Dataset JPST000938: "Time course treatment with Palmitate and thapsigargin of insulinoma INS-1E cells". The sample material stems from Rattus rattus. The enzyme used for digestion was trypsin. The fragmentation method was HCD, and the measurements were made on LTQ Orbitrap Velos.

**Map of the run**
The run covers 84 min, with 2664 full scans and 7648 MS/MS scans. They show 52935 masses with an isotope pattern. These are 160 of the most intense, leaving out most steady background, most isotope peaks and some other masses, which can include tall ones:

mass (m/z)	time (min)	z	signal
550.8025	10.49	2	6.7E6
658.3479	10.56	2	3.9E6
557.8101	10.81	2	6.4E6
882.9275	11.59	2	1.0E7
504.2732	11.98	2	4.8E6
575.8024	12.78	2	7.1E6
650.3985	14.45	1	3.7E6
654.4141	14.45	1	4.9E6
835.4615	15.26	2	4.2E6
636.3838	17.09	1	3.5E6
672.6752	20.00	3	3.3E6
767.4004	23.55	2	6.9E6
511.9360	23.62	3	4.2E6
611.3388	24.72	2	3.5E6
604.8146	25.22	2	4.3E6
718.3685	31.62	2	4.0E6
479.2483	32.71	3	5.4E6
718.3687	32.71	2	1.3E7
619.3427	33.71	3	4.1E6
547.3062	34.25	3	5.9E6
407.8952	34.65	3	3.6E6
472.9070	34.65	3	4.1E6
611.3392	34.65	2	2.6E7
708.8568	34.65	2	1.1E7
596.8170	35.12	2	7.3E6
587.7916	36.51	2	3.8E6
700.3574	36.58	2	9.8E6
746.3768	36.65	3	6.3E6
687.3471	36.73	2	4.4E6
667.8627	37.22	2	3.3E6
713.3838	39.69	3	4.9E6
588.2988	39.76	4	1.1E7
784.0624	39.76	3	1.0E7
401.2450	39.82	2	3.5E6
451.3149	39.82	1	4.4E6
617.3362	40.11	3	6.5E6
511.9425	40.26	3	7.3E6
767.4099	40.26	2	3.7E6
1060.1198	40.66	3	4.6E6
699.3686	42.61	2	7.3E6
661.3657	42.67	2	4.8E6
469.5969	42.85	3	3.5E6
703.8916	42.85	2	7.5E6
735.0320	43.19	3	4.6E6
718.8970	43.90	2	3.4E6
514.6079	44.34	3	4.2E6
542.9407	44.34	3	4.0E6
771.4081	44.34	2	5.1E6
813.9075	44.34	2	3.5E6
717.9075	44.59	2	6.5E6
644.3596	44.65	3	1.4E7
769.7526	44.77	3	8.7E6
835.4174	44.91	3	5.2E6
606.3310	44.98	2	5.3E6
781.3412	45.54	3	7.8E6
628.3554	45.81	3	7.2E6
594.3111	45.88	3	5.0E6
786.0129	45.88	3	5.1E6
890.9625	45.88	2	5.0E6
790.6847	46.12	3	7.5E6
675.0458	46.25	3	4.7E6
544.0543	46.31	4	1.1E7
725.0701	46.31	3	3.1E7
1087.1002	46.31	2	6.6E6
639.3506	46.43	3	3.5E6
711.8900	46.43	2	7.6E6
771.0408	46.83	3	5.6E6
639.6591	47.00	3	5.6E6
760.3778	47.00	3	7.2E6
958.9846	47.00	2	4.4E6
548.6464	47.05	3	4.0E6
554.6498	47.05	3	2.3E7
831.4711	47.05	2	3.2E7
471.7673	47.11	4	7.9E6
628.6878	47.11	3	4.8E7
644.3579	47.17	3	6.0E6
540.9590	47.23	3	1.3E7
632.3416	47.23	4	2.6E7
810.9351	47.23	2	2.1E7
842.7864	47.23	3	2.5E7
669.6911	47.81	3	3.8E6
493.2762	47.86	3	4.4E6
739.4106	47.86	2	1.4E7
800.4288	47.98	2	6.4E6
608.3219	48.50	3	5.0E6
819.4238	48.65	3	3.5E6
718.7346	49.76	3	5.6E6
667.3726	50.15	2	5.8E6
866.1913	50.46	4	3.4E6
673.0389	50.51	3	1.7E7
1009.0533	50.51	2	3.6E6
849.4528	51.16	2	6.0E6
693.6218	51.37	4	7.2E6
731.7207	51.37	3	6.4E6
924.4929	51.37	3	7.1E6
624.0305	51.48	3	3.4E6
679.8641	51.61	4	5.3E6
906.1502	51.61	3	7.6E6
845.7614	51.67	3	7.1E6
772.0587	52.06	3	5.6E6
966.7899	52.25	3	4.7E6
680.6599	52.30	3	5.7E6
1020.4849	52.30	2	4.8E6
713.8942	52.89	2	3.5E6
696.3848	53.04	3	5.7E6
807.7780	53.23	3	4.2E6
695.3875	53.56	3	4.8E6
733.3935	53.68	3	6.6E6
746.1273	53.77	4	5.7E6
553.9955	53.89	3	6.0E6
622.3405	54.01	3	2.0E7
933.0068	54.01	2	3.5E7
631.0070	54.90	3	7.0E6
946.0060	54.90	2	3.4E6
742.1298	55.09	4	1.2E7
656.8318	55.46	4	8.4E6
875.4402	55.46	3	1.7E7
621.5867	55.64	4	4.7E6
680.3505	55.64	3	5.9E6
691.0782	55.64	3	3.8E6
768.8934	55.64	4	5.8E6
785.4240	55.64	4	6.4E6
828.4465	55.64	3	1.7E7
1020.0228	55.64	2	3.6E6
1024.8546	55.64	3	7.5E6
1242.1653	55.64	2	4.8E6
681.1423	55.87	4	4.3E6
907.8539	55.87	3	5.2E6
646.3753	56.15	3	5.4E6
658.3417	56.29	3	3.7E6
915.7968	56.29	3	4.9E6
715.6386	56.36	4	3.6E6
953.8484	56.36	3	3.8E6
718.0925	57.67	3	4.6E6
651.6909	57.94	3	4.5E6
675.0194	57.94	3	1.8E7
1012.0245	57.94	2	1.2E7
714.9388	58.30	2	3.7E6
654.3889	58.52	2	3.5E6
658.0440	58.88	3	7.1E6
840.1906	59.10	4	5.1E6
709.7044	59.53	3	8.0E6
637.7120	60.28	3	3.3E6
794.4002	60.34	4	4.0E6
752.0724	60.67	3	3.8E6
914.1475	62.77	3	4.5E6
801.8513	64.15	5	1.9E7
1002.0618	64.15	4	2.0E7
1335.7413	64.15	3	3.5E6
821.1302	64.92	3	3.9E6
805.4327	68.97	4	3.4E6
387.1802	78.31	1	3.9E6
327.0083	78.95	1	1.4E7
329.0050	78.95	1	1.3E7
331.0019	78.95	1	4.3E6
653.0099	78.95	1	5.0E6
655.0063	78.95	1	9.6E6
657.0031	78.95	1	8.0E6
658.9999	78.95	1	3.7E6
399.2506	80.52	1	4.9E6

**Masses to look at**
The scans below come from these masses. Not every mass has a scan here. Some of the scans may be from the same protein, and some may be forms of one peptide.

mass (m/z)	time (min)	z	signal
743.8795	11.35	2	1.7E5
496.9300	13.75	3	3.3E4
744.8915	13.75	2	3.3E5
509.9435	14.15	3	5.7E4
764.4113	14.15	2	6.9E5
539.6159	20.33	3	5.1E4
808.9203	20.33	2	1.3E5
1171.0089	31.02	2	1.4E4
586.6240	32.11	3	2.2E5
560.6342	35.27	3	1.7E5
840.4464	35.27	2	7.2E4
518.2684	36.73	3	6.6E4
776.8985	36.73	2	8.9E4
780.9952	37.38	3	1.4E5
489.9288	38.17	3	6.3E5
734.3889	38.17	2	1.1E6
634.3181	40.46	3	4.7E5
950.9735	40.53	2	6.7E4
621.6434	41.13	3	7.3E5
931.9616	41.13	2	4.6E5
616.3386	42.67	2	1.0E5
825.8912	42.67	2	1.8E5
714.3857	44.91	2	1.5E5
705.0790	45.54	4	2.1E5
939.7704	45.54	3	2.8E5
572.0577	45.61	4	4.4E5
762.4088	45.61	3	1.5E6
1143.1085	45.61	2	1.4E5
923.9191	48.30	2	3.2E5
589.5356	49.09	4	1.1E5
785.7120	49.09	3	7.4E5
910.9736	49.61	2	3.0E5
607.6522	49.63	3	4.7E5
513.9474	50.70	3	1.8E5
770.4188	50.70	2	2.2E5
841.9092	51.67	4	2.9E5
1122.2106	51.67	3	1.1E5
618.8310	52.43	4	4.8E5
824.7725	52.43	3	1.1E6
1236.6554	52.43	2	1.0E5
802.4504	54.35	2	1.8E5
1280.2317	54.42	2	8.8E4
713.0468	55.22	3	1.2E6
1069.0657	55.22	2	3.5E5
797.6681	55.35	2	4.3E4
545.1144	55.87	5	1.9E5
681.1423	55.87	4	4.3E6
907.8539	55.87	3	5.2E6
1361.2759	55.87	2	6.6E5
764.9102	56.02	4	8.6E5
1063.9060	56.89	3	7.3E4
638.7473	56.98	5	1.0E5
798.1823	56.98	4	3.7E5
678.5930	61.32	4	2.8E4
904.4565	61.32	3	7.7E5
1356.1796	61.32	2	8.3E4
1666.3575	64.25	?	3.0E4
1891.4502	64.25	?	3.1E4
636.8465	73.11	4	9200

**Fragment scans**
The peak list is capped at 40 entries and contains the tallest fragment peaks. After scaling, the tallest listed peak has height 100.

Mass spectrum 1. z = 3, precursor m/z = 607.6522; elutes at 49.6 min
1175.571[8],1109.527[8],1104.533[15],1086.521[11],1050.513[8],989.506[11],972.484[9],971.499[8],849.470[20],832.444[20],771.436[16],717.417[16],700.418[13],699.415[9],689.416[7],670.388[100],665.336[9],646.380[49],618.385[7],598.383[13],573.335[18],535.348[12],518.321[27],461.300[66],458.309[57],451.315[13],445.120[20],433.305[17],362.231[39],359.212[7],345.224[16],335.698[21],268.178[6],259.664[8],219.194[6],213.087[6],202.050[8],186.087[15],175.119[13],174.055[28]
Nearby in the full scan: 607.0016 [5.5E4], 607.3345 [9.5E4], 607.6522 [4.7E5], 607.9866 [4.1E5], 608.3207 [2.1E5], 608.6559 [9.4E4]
Best match: (+304.21)-GVGQADW(+31.99)TPDLGLR
Confidence: good, 90%
Peak assignments: 175.119 y_1, 186.087 internal GQ, 213.087 internal PD, 335.698 y_6²⁺, 345.224 y_3, 362.231 b_1, 433.305 a_2, 458.309 y_4, 461.300 b_2, 518.321 b_3, 573.335 y_5, 618.385 a_4, 646.380 b_4, 670.388 y_6, 689.416 a_5, 699.415 b_5-H2O, 717.417 b_5, 771.436 y_7, 832.444 b_6, 971.499 y_8-H2O, 972.484 y_8-NH3, 989.506 y_8, 1050.513 b_7, 1086.521 y_9-H2O, 1104.533 y_9, 1175.571 y_10

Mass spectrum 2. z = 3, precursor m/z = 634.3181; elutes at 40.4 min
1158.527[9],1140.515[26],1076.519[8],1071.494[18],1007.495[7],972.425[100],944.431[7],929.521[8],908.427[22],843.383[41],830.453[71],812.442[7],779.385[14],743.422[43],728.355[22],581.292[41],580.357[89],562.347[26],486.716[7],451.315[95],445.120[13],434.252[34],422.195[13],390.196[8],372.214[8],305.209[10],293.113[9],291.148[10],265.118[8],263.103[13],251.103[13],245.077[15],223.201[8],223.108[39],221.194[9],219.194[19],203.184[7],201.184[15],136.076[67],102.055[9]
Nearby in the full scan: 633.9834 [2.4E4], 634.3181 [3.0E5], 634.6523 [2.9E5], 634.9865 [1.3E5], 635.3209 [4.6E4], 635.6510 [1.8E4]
Best match: (+304.21)-EM(+15.99)FDEVSYEK(+304.21)
Confidence: firm, 99%
Peak assignments: 102.055 imm. E, 136.076 imm. Y, 223.108 internal SY-CO, 245.077 internal DE, 251.103 internal SY, 263.103 internal FD, 265.118 internal YE-CO, 293.113 internal YE, 305.209 intact tag, 372.214 y_3²⁺, 434.252 b_1, 451.315 y_1, 562.347 y_2-H2O, 580.357 y_2, 581.292 b_2, 728.355 b_3, 743.422 y_3, 779.385 b_4-CH4SO, 812.442 y_4-H2O, 830.453 y_4, 843.383 b_4, 908.427 b_5-CH4SO, 929.521 y_5, 944.431 a_5, 972.425 b_5, 1007.495 b_6-CH4SO, 1071.494 b_6, 1140.515 b_7-H2O, 1158.527 b_7

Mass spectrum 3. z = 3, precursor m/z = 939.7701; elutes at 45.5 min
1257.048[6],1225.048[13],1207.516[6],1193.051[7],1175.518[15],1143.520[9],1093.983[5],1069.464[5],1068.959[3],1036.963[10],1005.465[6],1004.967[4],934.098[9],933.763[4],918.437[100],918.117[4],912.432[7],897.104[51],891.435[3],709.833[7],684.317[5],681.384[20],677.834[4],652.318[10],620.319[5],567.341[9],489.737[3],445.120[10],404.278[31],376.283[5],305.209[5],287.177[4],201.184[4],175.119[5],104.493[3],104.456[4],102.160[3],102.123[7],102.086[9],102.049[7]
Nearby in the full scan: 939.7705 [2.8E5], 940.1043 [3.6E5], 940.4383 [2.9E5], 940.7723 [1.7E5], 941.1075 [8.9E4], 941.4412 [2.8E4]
Best match: (+304.21)-VYNPQNAEDDM(+15.99)IEM(+15.99)EEERLR
Confidence: good, 90%
Peak assignments: 175.119 y_1, 287.177 y_4²⁺, 305.209 intact tag, 376.283 a_1, 404.278 b_1, 489.737 y_7²⁺, 567.341 b_2, 652.318 y_10-CH4SO²⁺, 681.384 b_3, 684.317 y_10²⁺, 918.437 p-CH4SO³⁺, 933.763 p-H2O³⁺, 934.098 p-NH3³⁺, 1036.963 y_17-CH4SO²⁺, 1068.959 y_17²⁺, 1069.464 y_17²⁺ M+1, 1175.518 y_19-CH4SO²⁺, 1207.516 y_19²⁺, 1257.048 b_18-NH3²⁺

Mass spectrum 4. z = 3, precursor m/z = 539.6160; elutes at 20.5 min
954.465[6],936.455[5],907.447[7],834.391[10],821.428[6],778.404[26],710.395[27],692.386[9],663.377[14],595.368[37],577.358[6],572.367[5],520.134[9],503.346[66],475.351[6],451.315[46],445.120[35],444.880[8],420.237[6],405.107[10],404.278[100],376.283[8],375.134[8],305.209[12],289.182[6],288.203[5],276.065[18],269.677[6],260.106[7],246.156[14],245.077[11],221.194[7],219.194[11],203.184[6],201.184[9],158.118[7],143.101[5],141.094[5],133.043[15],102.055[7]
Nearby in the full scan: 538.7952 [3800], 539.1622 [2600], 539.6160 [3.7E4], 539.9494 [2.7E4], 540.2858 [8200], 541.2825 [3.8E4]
Best match: (+304.21)-VVC(+57.02)DEN(+0.98)GSK(+304.21)
Confidence: firm, 99%
Peak assignments: 102.055 imm. E, 133.043 imm. C(cam), 245.077 internal DE, 260.106 internal VC(+57.02), 269.677 y_2²⁺, 276.065 internal C(+57.02)D, 289.182 y_3-H2O²⁺, 305.209 intact tag, 375.134 internal VC(+57.02)D, 376.283 a_1, 404.278 b_1, 405.107 internal C(+57.02)DE, 451.315 y_1, 475.351 a_2, 503.346 b_2, 520.134 internal C(+57.02)DEN(+0.98), 577.358 y_3-H2O, 595.368 y_3, 663.377 b_3, 692.386 y_4-H2O, 710.395 y_4, 778.404 b_4, 821.428 y_5-H2O, 907.447 b_5, 936.455 y_6-H2O, 954.465 y_6

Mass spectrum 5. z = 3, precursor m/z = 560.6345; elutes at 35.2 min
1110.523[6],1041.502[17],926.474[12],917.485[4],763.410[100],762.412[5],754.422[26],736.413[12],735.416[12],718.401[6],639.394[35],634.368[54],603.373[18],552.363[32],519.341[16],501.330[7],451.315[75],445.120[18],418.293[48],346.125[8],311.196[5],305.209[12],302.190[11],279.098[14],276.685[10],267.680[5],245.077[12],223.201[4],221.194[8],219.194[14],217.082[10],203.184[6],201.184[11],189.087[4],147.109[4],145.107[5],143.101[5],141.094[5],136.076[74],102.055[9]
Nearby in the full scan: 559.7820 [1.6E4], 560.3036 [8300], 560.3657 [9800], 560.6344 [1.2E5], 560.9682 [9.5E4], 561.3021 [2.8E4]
Best match: (+304.21)-LTDEYDSTK(+304.21)
Confidence: firm, 99%
Peak assignments: 102.055 imm. E, 136.076 imm. Y, 189.087 internal ST, 217.082 internal TD, 245.077 internal DE, 267.680 y_2-H2O²⁺, 276.685 y_2²⁺, 279.098 internal YD, 305.209 intact tag, 311.196 y_3-H2O²⁺, 346.125 internal TDE, 418.293 b_1, 451.315 y_1, 501.330 b_2-H2O, 519.341 b_2, 552.363 y_2, 634.368 b_3, 639.394 y_3, 735.416 a_4, 736.413 y_4-H2O, 754.422 y_4, 763.410 b_4, 917.485 y_5, 926.474 b_5, 1041.502 b_6, 1110.523 b_7-H2O

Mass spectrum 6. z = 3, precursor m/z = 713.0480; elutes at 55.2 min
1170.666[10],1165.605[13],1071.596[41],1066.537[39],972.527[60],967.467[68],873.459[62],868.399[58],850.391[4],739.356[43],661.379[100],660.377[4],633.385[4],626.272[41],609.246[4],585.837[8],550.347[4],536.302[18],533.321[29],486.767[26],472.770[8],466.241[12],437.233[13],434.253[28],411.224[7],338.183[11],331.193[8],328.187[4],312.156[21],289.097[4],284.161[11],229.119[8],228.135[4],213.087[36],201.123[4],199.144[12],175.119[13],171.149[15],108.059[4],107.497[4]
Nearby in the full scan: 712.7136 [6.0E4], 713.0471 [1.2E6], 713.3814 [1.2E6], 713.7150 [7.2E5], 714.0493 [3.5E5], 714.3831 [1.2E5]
Best match: (+304.21)-EVQPDVVVVELC(+57.02)QYR
Confidence: firm, 99%
Peak assignments: 171.149 internal VV-CO, 175.119 y_1, 199.144 internal VV, 201.123 internal VE-CO, 213.087 internal PD, 228.135 internal VQ, 229.119 internal VE, 289.097 internal C(+57.02)Q, 312.156 internal PDV, 328.187 internal VVE, 338.183 y_2, 411.224 internal PDVV, 434.253 b_1, 466.241 y_3, 533.321 b_2, 609.246 y_4-NH3, 626.272 y_4, 633.385 a_3, 661.379 b_3, 739.356 y_5, 850.391 y_6-H2O, 868.399 y_6, 873.459 b_5, 967.467 y_7, 972.527 b_6, 1066.537 y_8, 1071.596 b_7, 1165.605 y_9, 1170.666 b_8

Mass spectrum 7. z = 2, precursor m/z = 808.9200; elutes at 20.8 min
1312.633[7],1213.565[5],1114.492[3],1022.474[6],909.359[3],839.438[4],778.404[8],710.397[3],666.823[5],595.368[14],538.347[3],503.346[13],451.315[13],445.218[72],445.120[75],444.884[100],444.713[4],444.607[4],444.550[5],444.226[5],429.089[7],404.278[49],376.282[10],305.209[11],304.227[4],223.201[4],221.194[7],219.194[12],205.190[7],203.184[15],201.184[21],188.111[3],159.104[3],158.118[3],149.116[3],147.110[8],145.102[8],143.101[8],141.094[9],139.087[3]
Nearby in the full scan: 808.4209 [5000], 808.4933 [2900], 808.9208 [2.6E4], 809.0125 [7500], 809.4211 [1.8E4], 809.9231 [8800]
Same neutral mass as scan 4, in a different charge state and at about the same time. The peaks in common include scan 4's b_1, b_2, b_4, y_1, y_3 and y_4.
Best match: (+304.21)-VVC(+57.02)DEN(+0.98)GSK(+304.21)
Confidence: firm, 99%
Peak assignments: 305.209 intact tag, 376.282 a_1, 404.278 b_1, 451.315 y_1, 503.346 b_2, 538.347 y_2, 595.368 y_3, 710.397 y_4, 778.404 b_4, 839.438 y_5, 1022.474 b_6, 1114.492 y_7, 1213.565 y_8

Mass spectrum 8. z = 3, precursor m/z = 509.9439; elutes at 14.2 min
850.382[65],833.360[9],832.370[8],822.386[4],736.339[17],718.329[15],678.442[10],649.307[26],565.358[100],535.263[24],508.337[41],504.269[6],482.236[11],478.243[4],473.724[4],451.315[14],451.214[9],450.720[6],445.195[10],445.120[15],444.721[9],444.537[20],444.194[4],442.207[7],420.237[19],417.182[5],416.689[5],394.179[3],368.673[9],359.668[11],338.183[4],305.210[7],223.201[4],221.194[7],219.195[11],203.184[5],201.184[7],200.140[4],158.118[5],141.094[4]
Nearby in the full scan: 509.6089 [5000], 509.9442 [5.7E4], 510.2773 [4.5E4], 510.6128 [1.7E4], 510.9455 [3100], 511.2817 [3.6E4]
Best match: (+304.21)-DDNSNLGGK(+304.21)
Confidence: firm, 99%
Peak assignments: 305.210 intact tag, 420.237 b_1, 451.315 y_1, 504.269 p-NH3³⁺, 508.337 y_2, 535.263 b_2, 565.358 y_3, 649.307 b_3, 678.442 y_4, 718.329 b_4-H2O, 736.339 b_4, 822.386 a_5, 832.370 b_5-H2O, 833.360 b_5-NH3, 850.382 b_5

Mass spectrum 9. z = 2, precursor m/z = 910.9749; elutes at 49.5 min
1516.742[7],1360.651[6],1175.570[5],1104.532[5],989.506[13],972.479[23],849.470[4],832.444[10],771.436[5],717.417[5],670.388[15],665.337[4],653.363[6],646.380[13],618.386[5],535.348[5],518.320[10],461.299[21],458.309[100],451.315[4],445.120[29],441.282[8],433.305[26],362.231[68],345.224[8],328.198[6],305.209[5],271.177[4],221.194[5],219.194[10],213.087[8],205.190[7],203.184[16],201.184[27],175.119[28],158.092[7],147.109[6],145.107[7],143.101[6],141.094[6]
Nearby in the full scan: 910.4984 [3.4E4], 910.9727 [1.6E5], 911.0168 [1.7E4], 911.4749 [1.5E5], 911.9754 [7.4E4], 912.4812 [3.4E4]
Same neutral mass as scan 1, at another charge and at about the same time. Shared peaks include scan 1's y_1, y_3, y_4, y_6, y_7, y_8, y_9 and y_10.
Best match: (+304.21)-GVGQADW(+31.99)TPDLGLR
Confidence: good, 90%
Peak assignments: 158.092 y_1-NH3, 175.119 y_1, 213.087 internal PD, 271.177 y_2-NH3, 305.209 intact tag, 328.198 y_3-NH3, 345.224 y_3, 362.231 b_1, 433.305 a_2, 441.282 y_4-NH3, 458.309 y_4, 461.299 b_2, 518.320 b_3, 618.386 a_4, 646.380 b_4, 653.363 y_6-NH3, 670.388 y_6, 717.417 b_5, 771.436 y_7, 832.444 b_6, 972.479 y_8-NH3, 989.506 y_8, 1104.532 y_9, 1175.570 y_10, 1360.651 y_12

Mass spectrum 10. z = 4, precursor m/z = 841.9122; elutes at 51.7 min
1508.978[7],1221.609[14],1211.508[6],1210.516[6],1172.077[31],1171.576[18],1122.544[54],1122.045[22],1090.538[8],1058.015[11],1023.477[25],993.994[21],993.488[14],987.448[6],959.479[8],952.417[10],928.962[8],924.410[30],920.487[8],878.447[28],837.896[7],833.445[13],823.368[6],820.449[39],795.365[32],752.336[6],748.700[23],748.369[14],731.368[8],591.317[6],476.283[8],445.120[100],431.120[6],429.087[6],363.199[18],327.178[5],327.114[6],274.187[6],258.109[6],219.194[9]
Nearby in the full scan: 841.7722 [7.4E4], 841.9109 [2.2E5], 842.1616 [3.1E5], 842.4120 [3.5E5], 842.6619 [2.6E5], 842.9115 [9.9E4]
Best match: (+42.01)-M(+15.99)HPQSLAEEEIK(+304.21)TEQEVVEGM(+15.99)DISTR
Confidence: firm, 99%
Peak assignments: 258.109 internal EQ, 327.114 b_2, 363.199 y_3, 476.283 y_4, 731.368 y_7-CH4SO, 748.369 b_16³⁺, 748.700 b_16³⁺ M+1, 752.336 b_6, 795.365 y_7, 823.368 b_7, 878.447 b_12²⁺, 924.410 y_8, 928.962 b_13²⁺, 952.417 b_8, 959.479 y_9-CH4SO, 993.488 b_14²⁺, 993.994 b_14²⁺ M+1, 1023.477 y_9, 1122.045 b_16²⁺, 1122.544 y_10, 1171.576 b_17²⁺, 1172.077 b_17²⁺ M+1, 1210.516 b_10, 1211.508 b_10 M+1

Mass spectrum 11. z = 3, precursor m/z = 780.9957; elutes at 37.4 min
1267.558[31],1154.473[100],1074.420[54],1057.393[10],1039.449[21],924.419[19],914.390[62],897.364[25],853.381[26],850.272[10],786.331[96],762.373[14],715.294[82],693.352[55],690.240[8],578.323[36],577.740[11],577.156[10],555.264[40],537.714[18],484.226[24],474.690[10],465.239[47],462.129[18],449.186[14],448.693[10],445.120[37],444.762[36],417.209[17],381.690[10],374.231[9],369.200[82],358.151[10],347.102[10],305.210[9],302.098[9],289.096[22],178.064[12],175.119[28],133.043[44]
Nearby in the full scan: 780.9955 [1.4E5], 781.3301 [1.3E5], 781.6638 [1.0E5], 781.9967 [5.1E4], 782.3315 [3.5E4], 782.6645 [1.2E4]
Best match: (+304.21)-C(+57.02)LDC(+57.02)ADDLC(+57.02)QAC(+57.02)ADGHR
Confidence: firm, 99%
Peak assignments: 133.043 imm. C(cam), 175.119 y_1, 289.096 internal C(+57.02)Q, 302.098 internal ADD, 305.210 intact tag, 347.102 internal DC(+57.02)A, 358.151 y_6²⁺, 369.200 y_3, 448.693 y_8-H2O²⁺, 449.186 y_8-NH3²⁺, 462.129 internal DC(+57.02)AD, 465.239 b_1, 484.226 y_4, 537.714 y_9²⁺, 555.264 y_5, 578.323 b_2, 693.352 b_3, 715.294 y_6, 786.331 y_7, 853.381 b_4, 897.364 y_8-NH3, 914.390 y_8, 924.419 b_5, 1039.449 b_6, 1057.393 y_9-NH3, 1074.420 y_9, 1154.473 b_7, 1267.558 b_8

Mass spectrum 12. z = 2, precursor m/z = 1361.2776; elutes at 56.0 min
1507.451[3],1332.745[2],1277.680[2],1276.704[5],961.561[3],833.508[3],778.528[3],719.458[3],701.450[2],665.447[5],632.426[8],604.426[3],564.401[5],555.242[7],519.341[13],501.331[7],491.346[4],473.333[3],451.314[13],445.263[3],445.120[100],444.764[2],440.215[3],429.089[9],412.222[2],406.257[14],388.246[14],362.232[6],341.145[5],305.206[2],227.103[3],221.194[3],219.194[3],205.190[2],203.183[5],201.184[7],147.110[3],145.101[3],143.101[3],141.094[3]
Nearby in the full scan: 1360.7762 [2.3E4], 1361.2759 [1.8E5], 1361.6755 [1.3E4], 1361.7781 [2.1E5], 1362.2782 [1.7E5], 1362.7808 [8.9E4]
Best match: (+304.21)-TILSNQTVDIPENVDITLK(+304.21)
Confidence: firm, 99%
Peak assignments: 305.206 intact tag, 341.145 internal PEN, 406.257 b_1, 440.215 internal PENV, 451.314 y_1, 491.346 a_2, 501.331 b_2-H2O, 519.341 b_2, 555.242 internal PENVD, 564.401 y_2, 604.426 a_3, 632.426 b_3, 665.447 y_3, 701.450 b_4-H2O, 719.458 b_4, 778.528 y_4, 833.508 b_5, 961.561 b_6, 1276.704 b_9, 1332.745 y_9

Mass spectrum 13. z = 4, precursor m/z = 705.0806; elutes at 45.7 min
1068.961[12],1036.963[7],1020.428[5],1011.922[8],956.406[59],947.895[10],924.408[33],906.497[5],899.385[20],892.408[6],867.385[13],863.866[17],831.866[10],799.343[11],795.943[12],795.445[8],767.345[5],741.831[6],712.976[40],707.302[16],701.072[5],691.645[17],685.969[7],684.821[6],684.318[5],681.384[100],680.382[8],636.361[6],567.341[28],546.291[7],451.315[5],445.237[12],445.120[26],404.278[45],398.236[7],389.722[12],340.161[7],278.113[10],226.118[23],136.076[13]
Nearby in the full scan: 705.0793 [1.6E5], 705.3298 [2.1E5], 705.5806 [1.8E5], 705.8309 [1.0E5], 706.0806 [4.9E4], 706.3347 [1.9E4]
Same neutral mass as scan 3, in a different charge state and at about the same time. Shared peaks include scan 3's b_1, b_2, b_3, y_10²⁺ and y_17²⁺.
Best match: (+304.21)-VYNPQNAEDDM(+15.99)IEM(+15.99)EEERLR
Confidence: firm, 99%
Peak assignments: 136.076 imm. Y, 226.118 internal PQ, 278.113 internal YN, 340.161 internal NPQ, 404.278 b_1, 567.341 b_2, 681.384 b_3, 684.318 y_10²⁺, 684.821 y_10²⁺ M+1, 712.976 y_17³⁺, 741.831 y_11²⁺, 767.345 y_12-CH4SO²⁺, 799.343 y_12²⁺, 831.866 y_13-CH4SO²⁺, 863.866 y_13²⁺, 867.385 y_14-CH4SO²⁺, 899.385 y_14²⁺, 906.497 b_5, 924.408 y_15-CH4SO²⁺, 947.895 y_15-NH3²⁺, 956.406 y_15²⁺, 1011.922 y_16-NH3²⁺, 1020.428 y_16²⁺, 1036.963 y_17-CH4SO²⁺, 1068.961 y_17²⁺

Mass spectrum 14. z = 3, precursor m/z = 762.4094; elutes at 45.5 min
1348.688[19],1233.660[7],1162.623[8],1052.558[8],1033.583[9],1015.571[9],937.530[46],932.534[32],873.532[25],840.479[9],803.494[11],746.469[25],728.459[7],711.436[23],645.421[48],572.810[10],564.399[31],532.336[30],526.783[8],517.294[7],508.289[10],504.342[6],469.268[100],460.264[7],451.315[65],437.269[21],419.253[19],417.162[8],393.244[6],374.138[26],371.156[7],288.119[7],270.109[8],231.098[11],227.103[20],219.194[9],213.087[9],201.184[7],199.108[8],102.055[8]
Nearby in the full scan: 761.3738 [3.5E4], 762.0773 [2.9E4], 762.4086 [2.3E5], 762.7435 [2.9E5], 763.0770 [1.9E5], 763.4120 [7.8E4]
Best match: (+304.21)-NLLTGETEADPEM(+15.99)IK(+304.21)
Confidence: firm, 99%
Peak assignments: 102.055 imm. E, 199.108 internal PE-CO, 213.087 internal DP, 227.103 internal PE, 231.098 internal ET, 270.109 internal TGE-H2O, 288.119 internal TGE, 374.138 internal PEM(+15.99), 417.162 internal GETE, 419.253 b_1, 437.269 y_5-CH4SO²⁺, 451.315 y_1, 460.264 y_5-H2O²⁺, 469.268 y_5²⁺, 504.342 a_2, 526.783 y_6²⁺, 532.336 b_2, 564.399 y_2, 645.421 b_3, 711.436 y_3, 728.459 b_4-H2O, 746.469 b_4, 803.494 b_5, 840.479 y_4, 873.532 y_5-CH4SO, 932.534 b_6, 937.530 y_5, 1015.571 b_7-H2O, 1033.583 b_7, 1052.558 y_6, 1162.623 b_8, 1233.660 b_9, 1348.688 b_10

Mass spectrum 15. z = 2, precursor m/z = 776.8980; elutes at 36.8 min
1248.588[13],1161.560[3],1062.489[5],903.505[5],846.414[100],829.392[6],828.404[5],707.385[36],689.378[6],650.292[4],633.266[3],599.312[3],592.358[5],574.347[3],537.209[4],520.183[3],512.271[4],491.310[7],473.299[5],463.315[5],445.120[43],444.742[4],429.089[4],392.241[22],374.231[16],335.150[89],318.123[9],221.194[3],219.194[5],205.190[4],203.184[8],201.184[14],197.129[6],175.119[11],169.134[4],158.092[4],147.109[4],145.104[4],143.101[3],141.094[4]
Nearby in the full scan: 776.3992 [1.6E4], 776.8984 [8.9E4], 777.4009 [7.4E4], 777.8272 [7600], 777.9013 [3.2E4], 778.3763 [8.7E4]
Best match: (+304.21)-SVTDPVLSDC(+57.02)R
Confidence: firm, 99%
Peak assignments: 158.092 y_1-NH3, 169.134 internal PV-CO, 175.119 y_1, 197.129 internal PV, 318.123 y_2-NH3, 335.150 y_2, 392.241 b_1, 463.315 a_2, 473.299 b_2-H2O, 491.310 b_2, 512.271 internal PVLSD, 520.183 y_4-NH3, 537.209 y_4, 574.347 b_3-H2O, 592.358 b_3, 633.266 y_5-NH3, 650.292 y_5, 689.378 b_4-H2O, 707.385 b_4, 828.404 y_7-H2O, 829.392 y_7-NH3, 846.414 y_7, 903.505 b_6, 1062.489 y_9, 1161.560 y_10

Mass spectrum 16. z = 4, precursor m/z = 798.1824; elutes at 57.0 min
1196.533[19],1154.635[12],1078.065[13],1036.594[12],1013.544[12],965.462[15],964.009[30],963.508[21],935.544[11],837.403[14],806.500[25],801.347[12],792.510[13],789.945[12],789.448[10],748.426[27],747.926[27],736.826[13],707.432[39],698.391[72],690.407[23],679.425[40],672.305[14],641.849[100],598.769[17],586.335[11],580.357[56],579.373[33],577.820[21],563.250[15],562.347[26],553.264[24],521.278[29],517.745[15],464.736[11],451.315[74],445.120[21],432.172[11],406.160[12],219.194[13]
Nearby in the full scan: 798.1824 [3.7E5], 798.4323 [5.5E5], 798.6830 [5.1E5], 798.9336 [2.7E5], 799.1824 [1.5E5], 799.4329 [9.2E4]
Best match: (+304.21)-LHEDELLQLVTQSDVETEVQQK(+304.21)
Confidence: firm, 99%
Peak assignments: 432.172 internal TQSD, 451.315 y_1, 464.736 b_5²⁺, 521.278 b_6²⁺, 562.347 y_2-NH3, 577.820 b_7²⁺, 579.373 y_2, 641.849 b_8²⁺, 690.407 y_3-NH3, 698.391 b_9²⁺, 707.432 y_3, 747.926 b_10²⁺, 748.426 b_10²⁺ M+1, 806.500 y_4, 935.544 y_5, 963.508 b_14²⁺, 964.009 b_14²⁺ M+1, 1036.594 y_6, 1154.635 b_7

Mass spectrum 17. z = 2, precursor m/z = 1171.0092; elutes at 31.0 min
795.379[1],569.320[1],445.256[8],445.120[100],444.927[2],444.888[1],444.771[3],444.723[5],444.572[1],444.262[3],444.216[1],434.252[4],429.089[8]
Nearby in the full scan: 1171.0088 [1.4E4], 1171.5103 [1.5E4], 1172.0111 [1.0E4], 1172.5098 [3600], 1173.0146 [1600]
Best match: (+304.21)-EYM(+15.99)DAC(+57.02)GEANSQSFQQR
Confidence: tentative, 60%
Peak assignments: 434.252 b_1, 569.320 a_2, 795.379 b_4-CH4SO

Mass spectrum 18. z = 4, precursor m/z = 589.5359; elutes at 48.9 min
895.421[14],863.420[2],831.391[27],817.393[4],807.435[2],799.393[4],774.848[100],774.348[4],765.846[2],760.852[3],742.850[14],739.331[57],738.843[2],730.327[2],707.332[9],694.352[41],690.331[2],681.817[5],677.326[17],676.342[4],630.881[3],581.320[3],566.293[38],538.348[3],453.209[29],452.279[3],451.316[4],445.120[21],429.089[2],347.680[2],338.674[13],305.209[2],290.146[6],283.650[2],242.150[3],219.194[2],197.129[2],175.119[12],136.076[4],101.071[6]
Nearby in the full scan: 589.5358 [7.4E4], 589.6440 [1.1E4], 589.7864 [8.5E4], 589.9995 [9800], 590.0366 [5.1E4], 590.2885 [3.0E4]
Best match: (+304.21)-FEAM(+15.99)ERYDDAIQLYDR
Confidence: firm, 99%
Peak assignments: 101.071 imm. Q, 136.076 imm. Y, 175.119 y_1, 242.150 internal IQ, 283.650 y_4²⁺, 290.146 y_2, 305.209 intact tag, 338.674 y_5-H2O²⁺, 347.680 y_5²⁺, 452.279 b_1, 453.209 y_3, 566.293 y_4, 581.320 b_2, 676.342 y_5-H2O, 677.326 y_5-NH3, 681.817 b_8²⁺, 694.352 y_5, 730.327 b_9-H2O²⁺, 739.331 b_9²⁺, 765.846 b_10-H2O²⁺, 774.848 b_10²⁺, 799.393 b_4, 807.435 y_6, 831.391 b_11²⁺, 895.421 b_12²⁺

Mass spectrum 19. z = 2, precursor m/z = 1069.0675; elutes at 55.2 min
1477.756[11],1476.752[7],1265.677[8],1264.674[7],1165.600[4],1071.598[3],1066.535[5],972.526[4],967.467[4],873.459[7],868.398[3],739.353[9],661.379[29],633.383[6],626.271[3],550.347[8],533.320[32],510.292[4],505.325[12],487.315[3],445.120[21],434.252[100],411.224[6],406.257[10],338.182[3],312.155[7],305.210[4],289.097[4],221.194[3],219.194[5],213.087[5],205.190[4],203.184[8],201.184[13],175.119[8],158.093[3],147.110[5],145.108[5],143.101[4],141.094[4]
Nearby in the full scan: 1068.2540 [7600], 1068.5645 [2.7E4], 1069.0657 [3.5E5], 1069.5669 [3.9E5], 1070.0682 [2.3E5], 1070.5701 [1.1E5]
The same neutral mass as scan 6, in a different charge state and at about the same time. The peaks in common include scan 6's y_1, y_2, y_4, y_5, y_6, y_7, y_8 and y_9.
Best match: (+304.21)-EVQPDVVVVELC(+57.02)QYR
Confidence: firm, 99%
Peak assignments: 158.093 y_1-NH3, 175.119 y_1, 213.087 internal PD, 289.097 internal C(+57.02)Q, 305.210 intact tag, 312.155 internal PDV, 338.182 y_2, 406.257 a_1, 411.224 internal PDVV, 434.252 b_1, 505.325 a_2, 510.292 internal PDVVV, 533.320 b_2, 626.271 y_4, 633.383 a_3, 661.379 b_3, 739.353 y_5, 868.398 y_6, 873.459 b_5, 967.467 y_7, 972.526 b_6, 1066.535 y_8, 1071.598 b_7, 1165.600 y_9, 1264.674 y_10, 1265.677 y_10 M+1, 1476.752 y_12, 1477.756 y_12 M+1

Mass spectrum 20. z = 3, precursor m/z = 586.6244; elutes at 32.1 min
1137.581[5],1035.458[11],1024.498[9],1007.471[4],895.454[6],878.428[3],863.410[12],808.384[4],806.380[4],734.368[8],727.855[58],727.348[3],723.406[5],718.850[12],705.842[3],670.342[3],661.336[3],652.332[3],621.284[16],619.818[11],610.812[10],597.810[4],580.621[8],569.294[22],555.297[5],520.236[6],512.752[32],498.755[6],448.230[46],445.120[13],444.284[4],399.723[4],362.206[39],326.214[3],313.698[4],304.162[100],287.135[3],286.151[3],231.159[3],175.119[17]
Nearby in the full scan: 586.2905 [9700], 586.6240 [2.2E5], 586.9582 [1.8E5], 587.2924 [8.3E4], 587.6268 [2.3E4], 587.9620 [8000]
Best match: (+304.21)-RFDGDELTTDER
Confidence: firm, 99%
Peak assignments: 175.119 y_1, 231.159 b_1²⁺, 286.151 y_2-H2O, 287.135 y_2-NH3, 304.162 y_2, 362.206 b_3²⁺, 448.230 b_5²⁺, 512.752 b_6²⁺, 520.236 y_4, 569.294 b_7²⁺, 580.621 p-H2O³⁺, 610.812 b_8-H2O²⁺, 619.818 b_8²⁺, 621.284 y_5, 661.336 b_9-H2O²⁺, 670.342 b_9²⁺, 718.850 b_10-H2O²⁺, 723.406 b_3, 727.855 b_10²⁺, 734.368 y_6, 863.410 y_7, 878.428 b_5-NH3, 895.454 b_5, 1007.471 b_6-NH3, 1024.498 b_6, 1035.458 y_9, 1137.581 b_7

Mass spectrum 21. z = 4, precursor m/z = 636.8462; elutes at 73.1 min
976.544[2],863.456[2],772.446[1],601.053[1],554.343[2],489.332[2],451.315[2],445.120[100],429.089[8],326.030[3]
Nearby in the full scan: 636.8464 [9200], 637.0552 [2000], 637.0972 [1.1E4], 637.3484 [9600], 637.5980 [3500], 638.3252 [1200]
Best match: unidentified

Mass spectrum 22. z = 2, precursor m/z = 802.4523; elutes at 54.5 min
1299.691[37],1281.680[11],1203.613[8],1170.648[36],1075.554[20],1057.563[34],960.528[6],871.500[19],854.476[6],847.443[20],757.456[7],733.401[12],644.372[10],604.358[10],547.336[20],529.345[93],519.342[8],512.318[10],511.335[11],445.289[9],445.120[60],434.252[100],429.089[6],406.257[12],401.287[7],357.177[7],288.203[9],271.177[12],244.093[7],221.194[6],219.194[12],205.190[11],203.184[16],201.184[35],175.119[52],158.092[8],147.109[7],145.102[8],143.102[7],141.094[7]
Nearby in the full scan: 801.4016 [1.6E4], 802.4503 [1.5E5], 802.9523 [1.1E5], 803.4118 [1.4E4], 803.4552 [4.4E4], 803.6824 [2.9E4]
Best match: (+304.21)-ELGENLDQILR
Confidence: firm, 99%
Peak assignments: 158.092 y_1-NH3, 175.119 y_1, 244.093 internal EN, 271.177 y_2-NH3, 288.203 y_2, 357.177 internal ENL, 401.287 y_3, 406.257 a_1, 434.252 b_1, 511.335 y_4-H2O, 512.318 y_4-NH3, 519.342 a_2, 529.345 y_4, 547.336 b_2, 604.358 b_3, 644.372 y_5, 733.401 b_4, 757.456 y_6, 847.443 b_5, 854.476 y_7-NH3, 871.500 y_7, 960.528 b_6, 1057.563 y_9, 1075.554 b_7, 1170.648 y_10, 1203.613 b_8

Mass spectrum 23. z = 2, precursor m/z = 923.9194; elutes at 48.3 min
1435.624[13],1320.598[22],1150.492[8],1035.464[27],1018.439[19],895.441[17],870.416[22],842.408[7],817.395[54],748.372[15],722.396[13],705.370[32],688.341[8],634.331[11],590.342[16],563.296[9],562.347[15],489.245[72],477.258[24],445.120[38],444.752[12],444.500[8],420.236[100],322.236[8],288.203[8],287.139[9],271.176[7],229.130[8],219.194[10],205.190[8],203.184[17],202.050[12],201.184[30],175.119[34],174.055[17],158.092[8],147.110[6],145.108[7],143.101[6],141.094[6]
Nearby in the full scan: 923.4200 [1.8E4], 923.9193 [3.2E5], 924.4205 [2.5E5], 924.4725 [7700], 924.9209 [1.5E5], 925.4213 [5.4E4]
Best match: none found

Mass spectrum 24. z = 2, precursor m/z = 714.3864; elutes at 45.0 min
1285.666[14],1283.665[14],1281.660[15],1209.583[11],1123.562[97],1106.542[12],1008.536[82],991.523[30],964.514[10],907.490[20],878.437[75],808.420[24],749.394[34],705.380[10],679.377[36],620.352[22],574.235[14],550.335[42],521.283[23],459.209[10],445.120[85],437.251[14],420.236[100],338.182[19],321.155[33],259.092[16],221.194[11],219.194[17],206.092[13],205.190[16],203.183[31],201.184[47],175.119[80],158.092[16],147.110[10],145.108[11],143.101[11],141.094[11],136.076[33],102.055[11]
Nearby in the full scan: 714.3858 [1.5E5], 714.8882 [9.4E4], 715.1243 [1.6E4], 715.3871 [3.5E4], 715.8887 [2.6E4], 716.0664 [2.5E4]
Best match: (+304.21)-DTVEEIVYR
Confidence: firm, 99%
Peak assignments: 102.055 imm. E, 136.076 imm. Y, 158.092 y_1-NH3, 175.119 y_1, 259.092 internal EE, 321.155 y_2-NH3, 338.182 y_2, 420.236 b_1, 437.251 y_3, 459.209 internal TVEE, 521.283 b_2, 550.335 y_4, 620.352 b_3, 679.377 y_5, 705.380 p-H2O²⁺, 749.394 b_4, 808.420 y_6, 878.437 b_5, 907.490 y_7, 991.523 b_6, 1008.536 y_8

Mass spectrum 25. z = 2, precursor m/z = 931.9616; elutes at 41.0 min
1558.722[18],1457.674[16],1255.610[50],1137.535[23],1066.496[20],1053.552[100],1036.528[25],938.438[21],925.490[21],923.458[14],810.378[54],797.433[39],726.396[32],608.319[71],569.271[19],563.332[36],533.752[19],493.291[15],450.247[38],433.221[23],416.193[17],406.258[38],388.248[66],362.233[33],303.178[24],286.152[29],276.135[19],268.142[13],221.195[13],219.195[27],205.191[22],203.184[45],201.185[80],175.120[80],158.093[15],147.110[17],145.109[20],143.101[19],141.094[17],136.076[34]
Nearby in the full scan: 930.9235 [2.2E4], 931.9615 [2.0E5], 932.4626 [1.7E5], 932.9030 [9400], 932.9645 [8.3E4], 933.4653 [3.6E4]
Best match: (+304.21)-TSDSDQQAYLFQR
Confidence: firm, 99%
Peak assignments: 136.076 imm. Y, 158.093 y_1-NH3, 175.120 y_1, 276.135 internal FQ, 286.152 y_2-NH3, 303.178 y_2, 406.258 b_1, 433.221 y_3-NH3, 450.247 y_3, 493.291 b_2, 563.332 y_4, 608.319 b_3, 726.396 y_5, 797.433 y_6, 810.378 b_5, 923.458 p-NH3²⁺, 925.490 y_7, 938.438 b_6, 1036.528 y_8-NH3, 1053.552 y_8, 1066.496 b_7, 1137.535 b_8, 1255.610 y_10, 1457.674 y_12

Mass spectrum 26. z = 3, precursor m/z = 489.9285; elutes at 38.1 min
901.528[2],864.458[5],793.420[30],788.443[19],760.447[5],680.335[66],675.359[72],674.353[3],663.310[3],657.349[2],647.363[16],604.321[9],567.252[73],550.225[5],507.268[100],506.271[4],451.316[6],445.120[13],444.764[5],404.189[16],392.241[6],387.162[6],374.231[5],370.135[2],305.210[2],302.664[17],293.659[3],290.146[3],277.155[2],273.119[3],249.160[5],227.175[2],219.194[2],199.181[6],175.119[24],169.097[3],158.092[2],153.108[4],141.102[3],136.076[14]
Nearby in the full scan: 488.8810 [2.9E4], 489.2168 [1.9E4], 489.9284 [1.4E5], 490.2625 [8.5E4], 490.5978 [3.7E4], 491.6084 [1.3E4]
Best match: (+304.21)-SDPAILYNDR
Confidence: firm, 99%
Peak assignments: 136.076 imm. Y, 141.102 internal PA-CO, 158.092 y_1-NH3, 169.097 internal PA, 175.119 y_1, 199.181 internal IL-CO, 227.175 internal IL, 249.160 internal LY-CO, 273.119 y_2-NH3, 277.155 internal LY, 290.146 y_2, 305.210 intact tag, 387.162 y_3-NH3, 392.241 b_1, 404.189 y_3, 507.268 b_2, 550.225 y_4-NH3, 567.252 y_4, 604.321 b_3, 647.363 a_4, 657.349 b_4-H2O, 663.310 y_5-NH3, 675.359 b_4, 680.335 y_5, 760.447 a_5, 788.443 b_5, 793.420 y_6, 864.458 y_7, 901.528 b_6

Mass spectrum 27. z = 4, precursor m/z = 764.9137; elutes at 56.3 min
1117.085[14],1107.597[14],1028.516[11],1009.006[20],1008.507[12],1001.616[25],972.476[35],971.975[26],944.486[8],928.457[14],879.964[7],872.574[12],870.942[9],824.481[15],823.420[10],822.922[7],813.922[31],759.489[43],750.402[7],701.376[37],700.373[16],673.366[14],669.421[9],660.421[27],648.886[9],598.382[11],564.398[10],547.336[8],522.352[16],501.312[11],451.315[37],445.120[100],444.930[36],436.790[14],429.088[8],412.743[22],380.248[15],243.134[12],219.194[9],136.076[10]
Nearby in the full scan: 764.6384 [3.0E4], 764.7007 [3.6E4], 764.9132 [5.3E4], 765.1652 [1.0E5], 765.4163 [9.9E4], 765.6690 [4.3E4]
Best match: (+304.21)-ELLVIELSDNPGVHEPGEPEFK(+304.21)
Confidence: firm, 99%
Peak assignments: 243.134 internal IE, 412.743 y_4²⁺, 451.315 y_1, 547.336 b_2, 598.382 y_2, 660.421 b_3, 759.489 b_4, 813.922 y_12²⁺, 824.481 y_4, 870.942 y_13²⁺, 872.574 b_5, 928.457 y_14²⁺, 971.975 y_15²⁺, 972.476 y_15²⁺ M+1, 1001.616 b_6, 1028.516 y_16²⁺, 1107.597 y_7, 1117.085 b_18²⁺

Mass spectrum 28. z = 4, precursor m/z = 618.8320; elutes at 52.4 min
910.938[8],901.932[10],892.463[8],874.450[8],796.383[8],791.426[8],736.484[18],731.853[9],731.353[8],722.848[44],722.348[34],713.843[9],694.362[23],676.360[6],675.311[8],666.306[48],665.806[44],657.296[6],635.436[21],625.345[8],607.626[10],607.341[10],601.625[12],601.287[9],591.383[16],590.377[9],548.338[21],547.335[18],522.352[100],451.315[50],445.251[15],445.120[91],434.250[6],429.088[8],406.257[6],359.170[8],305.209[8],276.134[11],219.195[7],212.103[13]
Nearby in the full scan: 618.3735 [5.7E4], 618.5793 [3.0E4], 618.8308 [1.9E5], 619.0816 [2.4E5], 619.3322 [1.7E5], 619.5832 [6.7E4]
Best match: (+304.21)-TSNSPTPDDELFQTLAK(+304.21)
Confidence: firm, 99%
Peak assignments: 305.209 intact tag, 406.257 b_1, 451.315 y_1, 522.352 y_2, 635.436 y_3, 676.360 b_4-H2O, 694.362 b_4, 736.484 y_4, 874.450 b_6-H2O, 892.463 b_6

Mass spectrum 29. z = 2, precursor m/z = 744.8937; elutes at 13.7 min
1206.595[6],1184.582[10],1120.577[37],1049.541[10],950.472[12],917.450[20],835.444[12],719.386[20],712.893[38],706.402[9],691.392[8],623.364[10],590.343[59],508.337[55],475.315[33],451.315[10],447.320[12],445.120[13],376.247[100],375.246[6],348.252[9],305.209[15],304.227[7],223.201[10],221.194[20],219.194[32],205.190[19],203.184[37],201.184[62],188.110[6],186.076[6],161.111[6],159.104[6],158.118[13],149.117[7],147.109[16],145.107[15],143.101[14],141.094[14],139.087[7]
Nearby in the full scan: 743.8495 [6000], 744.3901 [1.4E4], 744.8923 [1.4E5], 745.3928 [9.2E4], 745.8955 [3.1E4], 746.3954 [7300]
Best match: (+304.21)-AVDEM(+15.99)N(+0.98)GK(+304.21)
Confidence: firm, 99%
Peak assignments: 305.209 intact tag, 348.252 a_1, 376.247 b_1, 447.320 a_2, 451.315 y_1, 475.315 b_2, 508.337 y_2, 590.343 b_3, 623.364 y_3, 691.392 a_4, 706.402 y_4-CH4SO, 712.893 p-CH4SO²⁺, 719.386 b_4, 835.444 y_5-CH4SO, 917.450 b_6-CH4SO, 950.472 y_6-CH4SO, 1049.541 y_7-CH4SO

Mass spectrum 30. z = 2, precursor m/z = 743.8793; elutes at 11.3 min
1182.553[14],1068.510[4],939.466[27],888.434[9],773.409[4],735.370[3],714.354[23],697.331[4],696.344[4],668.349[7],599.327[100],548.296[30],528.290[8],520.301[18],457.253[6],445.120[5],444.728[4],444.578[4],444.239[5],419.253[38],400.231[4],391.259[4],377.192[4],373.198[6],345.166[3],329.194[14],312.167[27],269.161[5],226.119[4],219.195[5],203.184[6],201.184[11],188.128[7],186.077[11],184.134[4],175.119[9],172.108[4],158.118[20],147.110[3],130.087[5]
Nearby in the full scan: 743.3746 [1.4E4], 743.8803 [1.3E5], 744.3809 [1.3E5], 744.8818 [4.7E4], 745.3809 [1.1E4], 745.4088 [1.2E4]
Best match: (+304.21)-NEPQN(+0.98)AAGAPGR
Confidence: firm, 99%
Peak assignments: 175.119 y_1, 226.119 internal PQ, 312.167 y_3-NH3, 329.194 y_3, 391.259 a_1, 400.231 y_4, 419.253 b_1, 457.253 y_5, 520.301 a_2, 528.290 y_6, 548.296 b_2, 599.327 y_7, 697.331 y_8-NH3, 714.354 y_8, 735.370 p-NH3²⁺, 773.409 b_4, 888.434 b_5, 939.466 y_10, 1068.510 y_11

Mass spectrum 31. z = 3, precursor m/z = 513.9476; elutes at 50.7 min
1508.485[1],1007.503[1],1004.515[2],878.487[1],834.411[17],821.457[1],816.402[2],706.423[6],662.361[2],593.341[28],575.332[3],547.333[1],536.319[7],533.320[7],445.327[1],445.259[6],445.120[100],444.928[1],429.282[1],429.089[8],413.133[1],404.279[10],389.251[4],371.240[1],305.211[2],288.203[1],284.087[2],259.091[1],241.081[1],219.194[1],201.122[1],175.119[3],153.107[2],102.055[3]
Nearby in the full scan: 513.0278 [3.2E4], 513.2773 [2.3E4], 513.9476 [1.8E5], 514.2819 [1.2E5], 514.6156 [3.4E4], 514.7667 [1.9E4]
Best match: (+304.21)-VEEGDLGFTLR
Confidence: firm, 99%
Peak assignments: 102.055 imm. E, 175.119 y_1, 241.081 internal EE-H2O, 259.091 internal EE, 288.203 y_2, 305.211 intact tag, 371.240 y_3-H2O, 389.251 y_3, 404.279 b_1, 533.320 b_2, 536.319 y_4, 575.332 y_5-H2O, 593.341 y_5, 662.361 b_3, 706.423 y_6, 816.402 b_5-H2O, 821.457 y_7, 834.411 b_5, 878.487 y_8, 1004.515 b_7, 1007.503 y_9

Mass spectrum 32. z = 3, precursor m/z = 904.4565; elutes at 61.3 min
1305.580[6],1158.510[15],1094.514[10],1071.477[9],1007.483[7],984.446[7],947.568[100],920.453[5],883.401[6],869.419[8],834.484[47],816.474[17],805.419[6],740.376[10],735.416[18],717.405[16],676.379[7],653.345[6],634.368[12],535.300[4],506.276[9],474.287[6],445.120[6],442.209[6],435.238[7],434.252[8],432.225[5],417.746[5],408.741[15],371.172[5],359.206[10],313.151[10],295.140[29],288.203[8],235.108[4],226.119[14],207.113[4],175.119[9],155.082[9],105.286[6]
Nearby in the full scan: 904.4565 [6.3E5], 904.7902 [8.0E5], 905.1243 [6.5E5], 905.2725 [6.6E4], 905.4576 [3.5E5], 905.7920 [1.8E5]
Best match: (+304.21)-ETVTVLPGASFFSSDESFAM(+15.99)IR
Confidence: firm, 99%
Peak assignments: 155.082 internal PG, 175.119 y_1, 207.113 internal SF-CO, 226.119 internal PGA, 235.108 internal SF, 288.203 y_2, 295.140 internal FF, 313.151 internal PGAS, 434.252 b_1, 435.238 y_3, 506.276 y_4, 535.300 b_2, 634.368 b_3, 653.345 y_5, 676.379 y_6-CH4SO, 717.405 b_4-H2O, 735.416 b_4, 740.376 y_6, 805.419 y_7-CH4SO, 816.474 b_5-H2O, 834.484 b_5, 869.419 y_7, 920.453 y_8-CH4SO, 947.568 b_6, 984.446 y_8, 1007.483 y_9-CH4SO, 1071.477 y_9, 1094.514 y_10-CH4SO, 1158.510 y_10, 1305.580 y_11

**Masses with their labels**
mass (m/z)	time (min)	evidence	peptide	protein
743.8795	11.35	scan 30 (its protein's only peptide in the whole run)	(+304.21)-NEPQN(+0.98)AAGAPGR	Rab5c (rests on one peptide)
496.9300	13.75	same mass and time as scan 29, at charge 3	(+304.21)-AVDEM(+15.99)N(+0.98)GK(+304.21)	Pabpc1
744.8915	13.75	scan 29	(+304.21)-AVDEM(+15.99)N(+0.98)GK(+304.21)	Pabpc1
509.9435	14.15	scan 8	(+304.21)-DDNSNLGGK(+304.21)	Scg3
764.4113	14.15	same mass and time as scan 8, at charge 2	(+304.21)-DDNSNLGGK(+304.21)	Scg3
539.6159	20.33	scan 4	(+304.21)-VVC(+57.02)DEN(+0.98)GSK(+304.21)	Pabpc1
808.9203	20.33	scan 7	(+304.21)-VVC(+57.02)DEN(+0.98)GSK(+304.21)	Pabpc1
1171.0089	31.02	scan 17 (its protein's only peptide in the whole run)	(+304.21)-EYM(+15.99)DAC(+57.02)GEANSQSFQQR (uncertain)	Zcchc8, if the peptide is right (rests on one peptide)
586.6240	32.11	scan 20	(+304.21)-RFDGDELTTDER	Zzef1
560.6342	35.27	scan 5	(+304.21)-LTDEYDSTK(+304.21)	Scg3
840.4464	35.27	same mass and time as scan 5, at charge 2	(+304.21)-LTDEYDSTK(+304.21)	Scg3
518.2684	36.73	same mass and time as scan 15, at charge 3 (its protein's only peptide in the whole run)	(+304.21)-SVTDPVLSDC(+57.02)R	Lcmt2 (rests on one peptide)
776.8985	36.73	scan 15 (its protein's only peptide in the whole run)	(+304.21)-SVTDPVLSDC(+57.02)R	Lcmt2 (rests on one peptide)
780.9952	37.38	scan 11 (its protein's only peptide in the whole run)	(+304.21)-C(+57.02)LDC(+57.02)ADDLC(+57.02)QAC(+57.02)ADGHR	Trim56 (rests on one peptide)
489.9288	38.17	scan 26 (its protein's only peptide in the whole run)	(+304.21)-SDPAILYNDR	Pde1c (rests on one peptide)
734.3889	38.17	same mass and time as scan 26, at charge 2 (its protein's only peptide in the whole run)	(+304.21)-SDPAILYNDR	Pde1c (rests on one peptide)
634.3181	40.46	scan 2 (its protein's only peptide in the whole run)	(+304.21)-EM(+15.99)FDEVSYEK(+304.21)	Erap1 (rests on one peptide)
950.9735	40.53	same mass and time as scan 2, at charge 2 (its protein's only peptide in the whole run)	(+304.21)-EM(+15.99)FDEVSYEK(+304.21)	Erap1 (rests on one peptide)
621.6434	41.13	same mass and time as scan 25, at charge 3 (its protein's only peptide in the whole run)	(+304.21)-TSDSDQQAYLFQR	Optn (rests on one peptide)
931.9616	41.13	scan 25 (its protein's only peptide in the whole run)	(+304.21)-TSDSDQQAYLFQR	Optn (rests on one peptide)
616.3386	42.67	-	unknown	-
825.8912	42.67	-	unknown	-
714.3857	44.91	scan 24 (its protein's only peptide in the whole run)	(+304.21)-DTVEEIVYR	Chd1l (rests on one peptide)
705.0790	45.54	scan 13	(+304.21)-VYNPQNAEDDM(+15.99)IEM(+15.99)EEERLR	Nucb2
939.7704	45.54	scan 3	(+304.21)-VYNPQNAEDDM(+15.99)IEM(+15.99)EEERLR	Nucb2
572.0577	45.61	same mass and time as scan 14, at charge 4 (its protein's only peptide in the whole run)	(+304.21)-NLLTGETEADPEM(+15.99)IK(+304.21)	Clptm1 (rests on one peptide)
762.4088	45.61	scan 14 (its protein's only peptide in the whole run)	(+304.21)-NLLTGETEADPEM(+15.99)IK(+304.21)	Clptm1 (rests on one peptide)
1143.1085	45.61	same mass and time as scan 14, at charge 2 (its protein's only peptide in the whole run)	(+304.21)-NLLTGETEADPEM(+15.99)IK(+304.21)	Clptm1 (rests on one peptide)
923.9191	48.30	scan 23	unknown	-
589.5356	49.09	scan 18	(+304.21)-FEAM(+15.99)ERYDDAIQLYDR	Emc2
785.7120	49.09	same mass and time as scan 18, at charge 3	(+304.21)-FEAM(+15.99)ERYDDAIQLYDR	Emc2
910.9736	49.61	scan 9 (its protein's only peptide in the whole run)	(+304.21)-GVGQADW(+31.99)TPDLGLR	Tnks1bp1 (rests on one peptide)
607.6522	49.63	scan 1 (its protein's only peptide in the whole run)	(+304.21)-GVGQADW(+31.99)TPDLGLR	Tnks1bp1 (rests on one peptide)
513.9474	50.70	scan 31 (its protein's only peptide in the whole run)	(+304.21)-VEEGDLGFTLR	Rhpn2 (rests on one peptide)
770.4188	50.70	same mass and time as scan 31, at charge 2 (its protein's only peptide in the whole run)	(+304.21)-VEEGDLGFTLR	Rhpn2 (rests on one peptide)
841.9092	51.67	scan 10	(+42.01)-M(+15.99)HPQSLAEEEIK(+304.21)TEQEVVEGM(+15.99)DISTR	Zmynd8
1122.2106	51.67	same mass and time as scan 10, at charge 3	(+42.01)-M(+15.99)HPQSLAEEEIK(+304.21)TEQEVVEGM(+15.99)DISTR	Zmynd8
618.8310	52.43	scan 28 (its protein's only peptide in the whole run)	(+304.21)-TSNSPTPDDELFQTLAK(+304.21)	Cpn1 (rests on one peptide)
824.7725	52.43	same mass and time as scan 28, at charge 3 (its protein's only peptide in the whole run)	(+304.21)-TSNSPTPDDELFQTLAK(+304.21)	Cpn1 (rests on one peptide)
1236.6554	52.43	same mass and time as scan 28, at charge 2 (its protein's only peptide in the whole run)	(+304.21)-TSNSPTPDDELFQTLAK(+304.21)	Cpn1 (rests on one peptide)
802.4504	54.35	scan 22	(+304.21)-ELGENLDQILR	Ipo9
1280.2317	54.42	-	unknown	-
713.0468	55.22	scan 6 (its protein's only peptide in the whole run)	(+304.21)-EVQPDVVVVELC(+57.02)QYR	Trabd (rests on one peptide)
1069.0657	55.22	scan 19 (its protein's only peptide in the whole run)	(+304.21)-EVQPDVVVVELC(+57.02)QYR	Trabd (rests on one peptide)
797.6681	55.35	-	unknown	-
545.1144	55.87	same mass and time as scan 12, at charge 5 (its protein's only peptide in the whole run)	(+304.21)-TILSNQTVDIPENVDITLK(+304.21)	Rpl9 (rests on one peptide)
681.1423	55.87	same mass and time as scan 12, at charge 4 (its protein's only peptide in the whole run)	(+304.21)-TILSNQTVDIPENVDITLK(+304.21)	Rpl9 (rests on one peptide)
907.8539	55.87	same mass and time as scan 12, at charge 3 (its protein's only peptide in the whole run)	(+304.21)-TILSNQTVDIPENVDITLK(+304.21)	Rpl9 (rests on one peptide)
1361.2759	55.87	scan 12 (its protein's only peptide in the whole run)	(+304.21)-TILSNQTVDIPENVDITLK(+304.21)	Rpl9 (rests on one peptide)
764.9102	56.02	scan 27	(+304.21)-ELLVIELSDNPGVHEPGEPEFK(+304.21)	Cpe
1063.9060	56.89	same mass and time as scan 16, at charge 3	(+304.21)-LHEDELLQLVTQSDVETEVQQK(+304.21)	Golgb1
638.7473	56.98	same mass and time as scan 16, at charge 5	(+304.21)-LHEDELLQLVTQSDVETEVQQK(+304.21)	Golgb1
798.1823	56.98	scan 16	(+304.21)-LHEDELLQLVTQSDVETEVQQK(+304.21)	Golgb1
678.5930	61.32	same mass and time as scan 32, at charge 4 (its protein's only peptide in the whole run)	(+304.21)-ETVTVLPGASFFSSDESFAM(+15.99)IR	Oxct1 (rests on one peptide)
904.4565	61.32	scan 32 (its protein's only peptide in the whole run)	(+304.21)-ETVTVLPGASFFSSDESFAM(+15.99)IR	Oxct1 (rests on one peptide)
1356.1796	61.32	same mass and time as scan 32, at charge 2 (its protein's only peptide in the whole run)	(+304.21)-ETVTVLPGASFFSSDESFAM(+15.99)IR	Oxct1 (rests on one peptide)
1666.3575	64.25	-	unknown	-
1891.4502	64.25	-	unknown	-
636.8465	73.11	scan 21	unknown	-

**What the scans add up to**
- Scans 4, 7 and 29: 2 peptides of Polyadenylate-binding protein 1 (Pabpc1, Q9EPH8, Rattus norvegicus). These scans cover residues 130-138 and 247-254 of its 636 residues.
- Scans 5 and 8: 2 peptides of Secretogranin-3 (Scg3, P47868, Rattus norvegicus). These scans cover residues 119-127 and 392-400 of its 471 residues.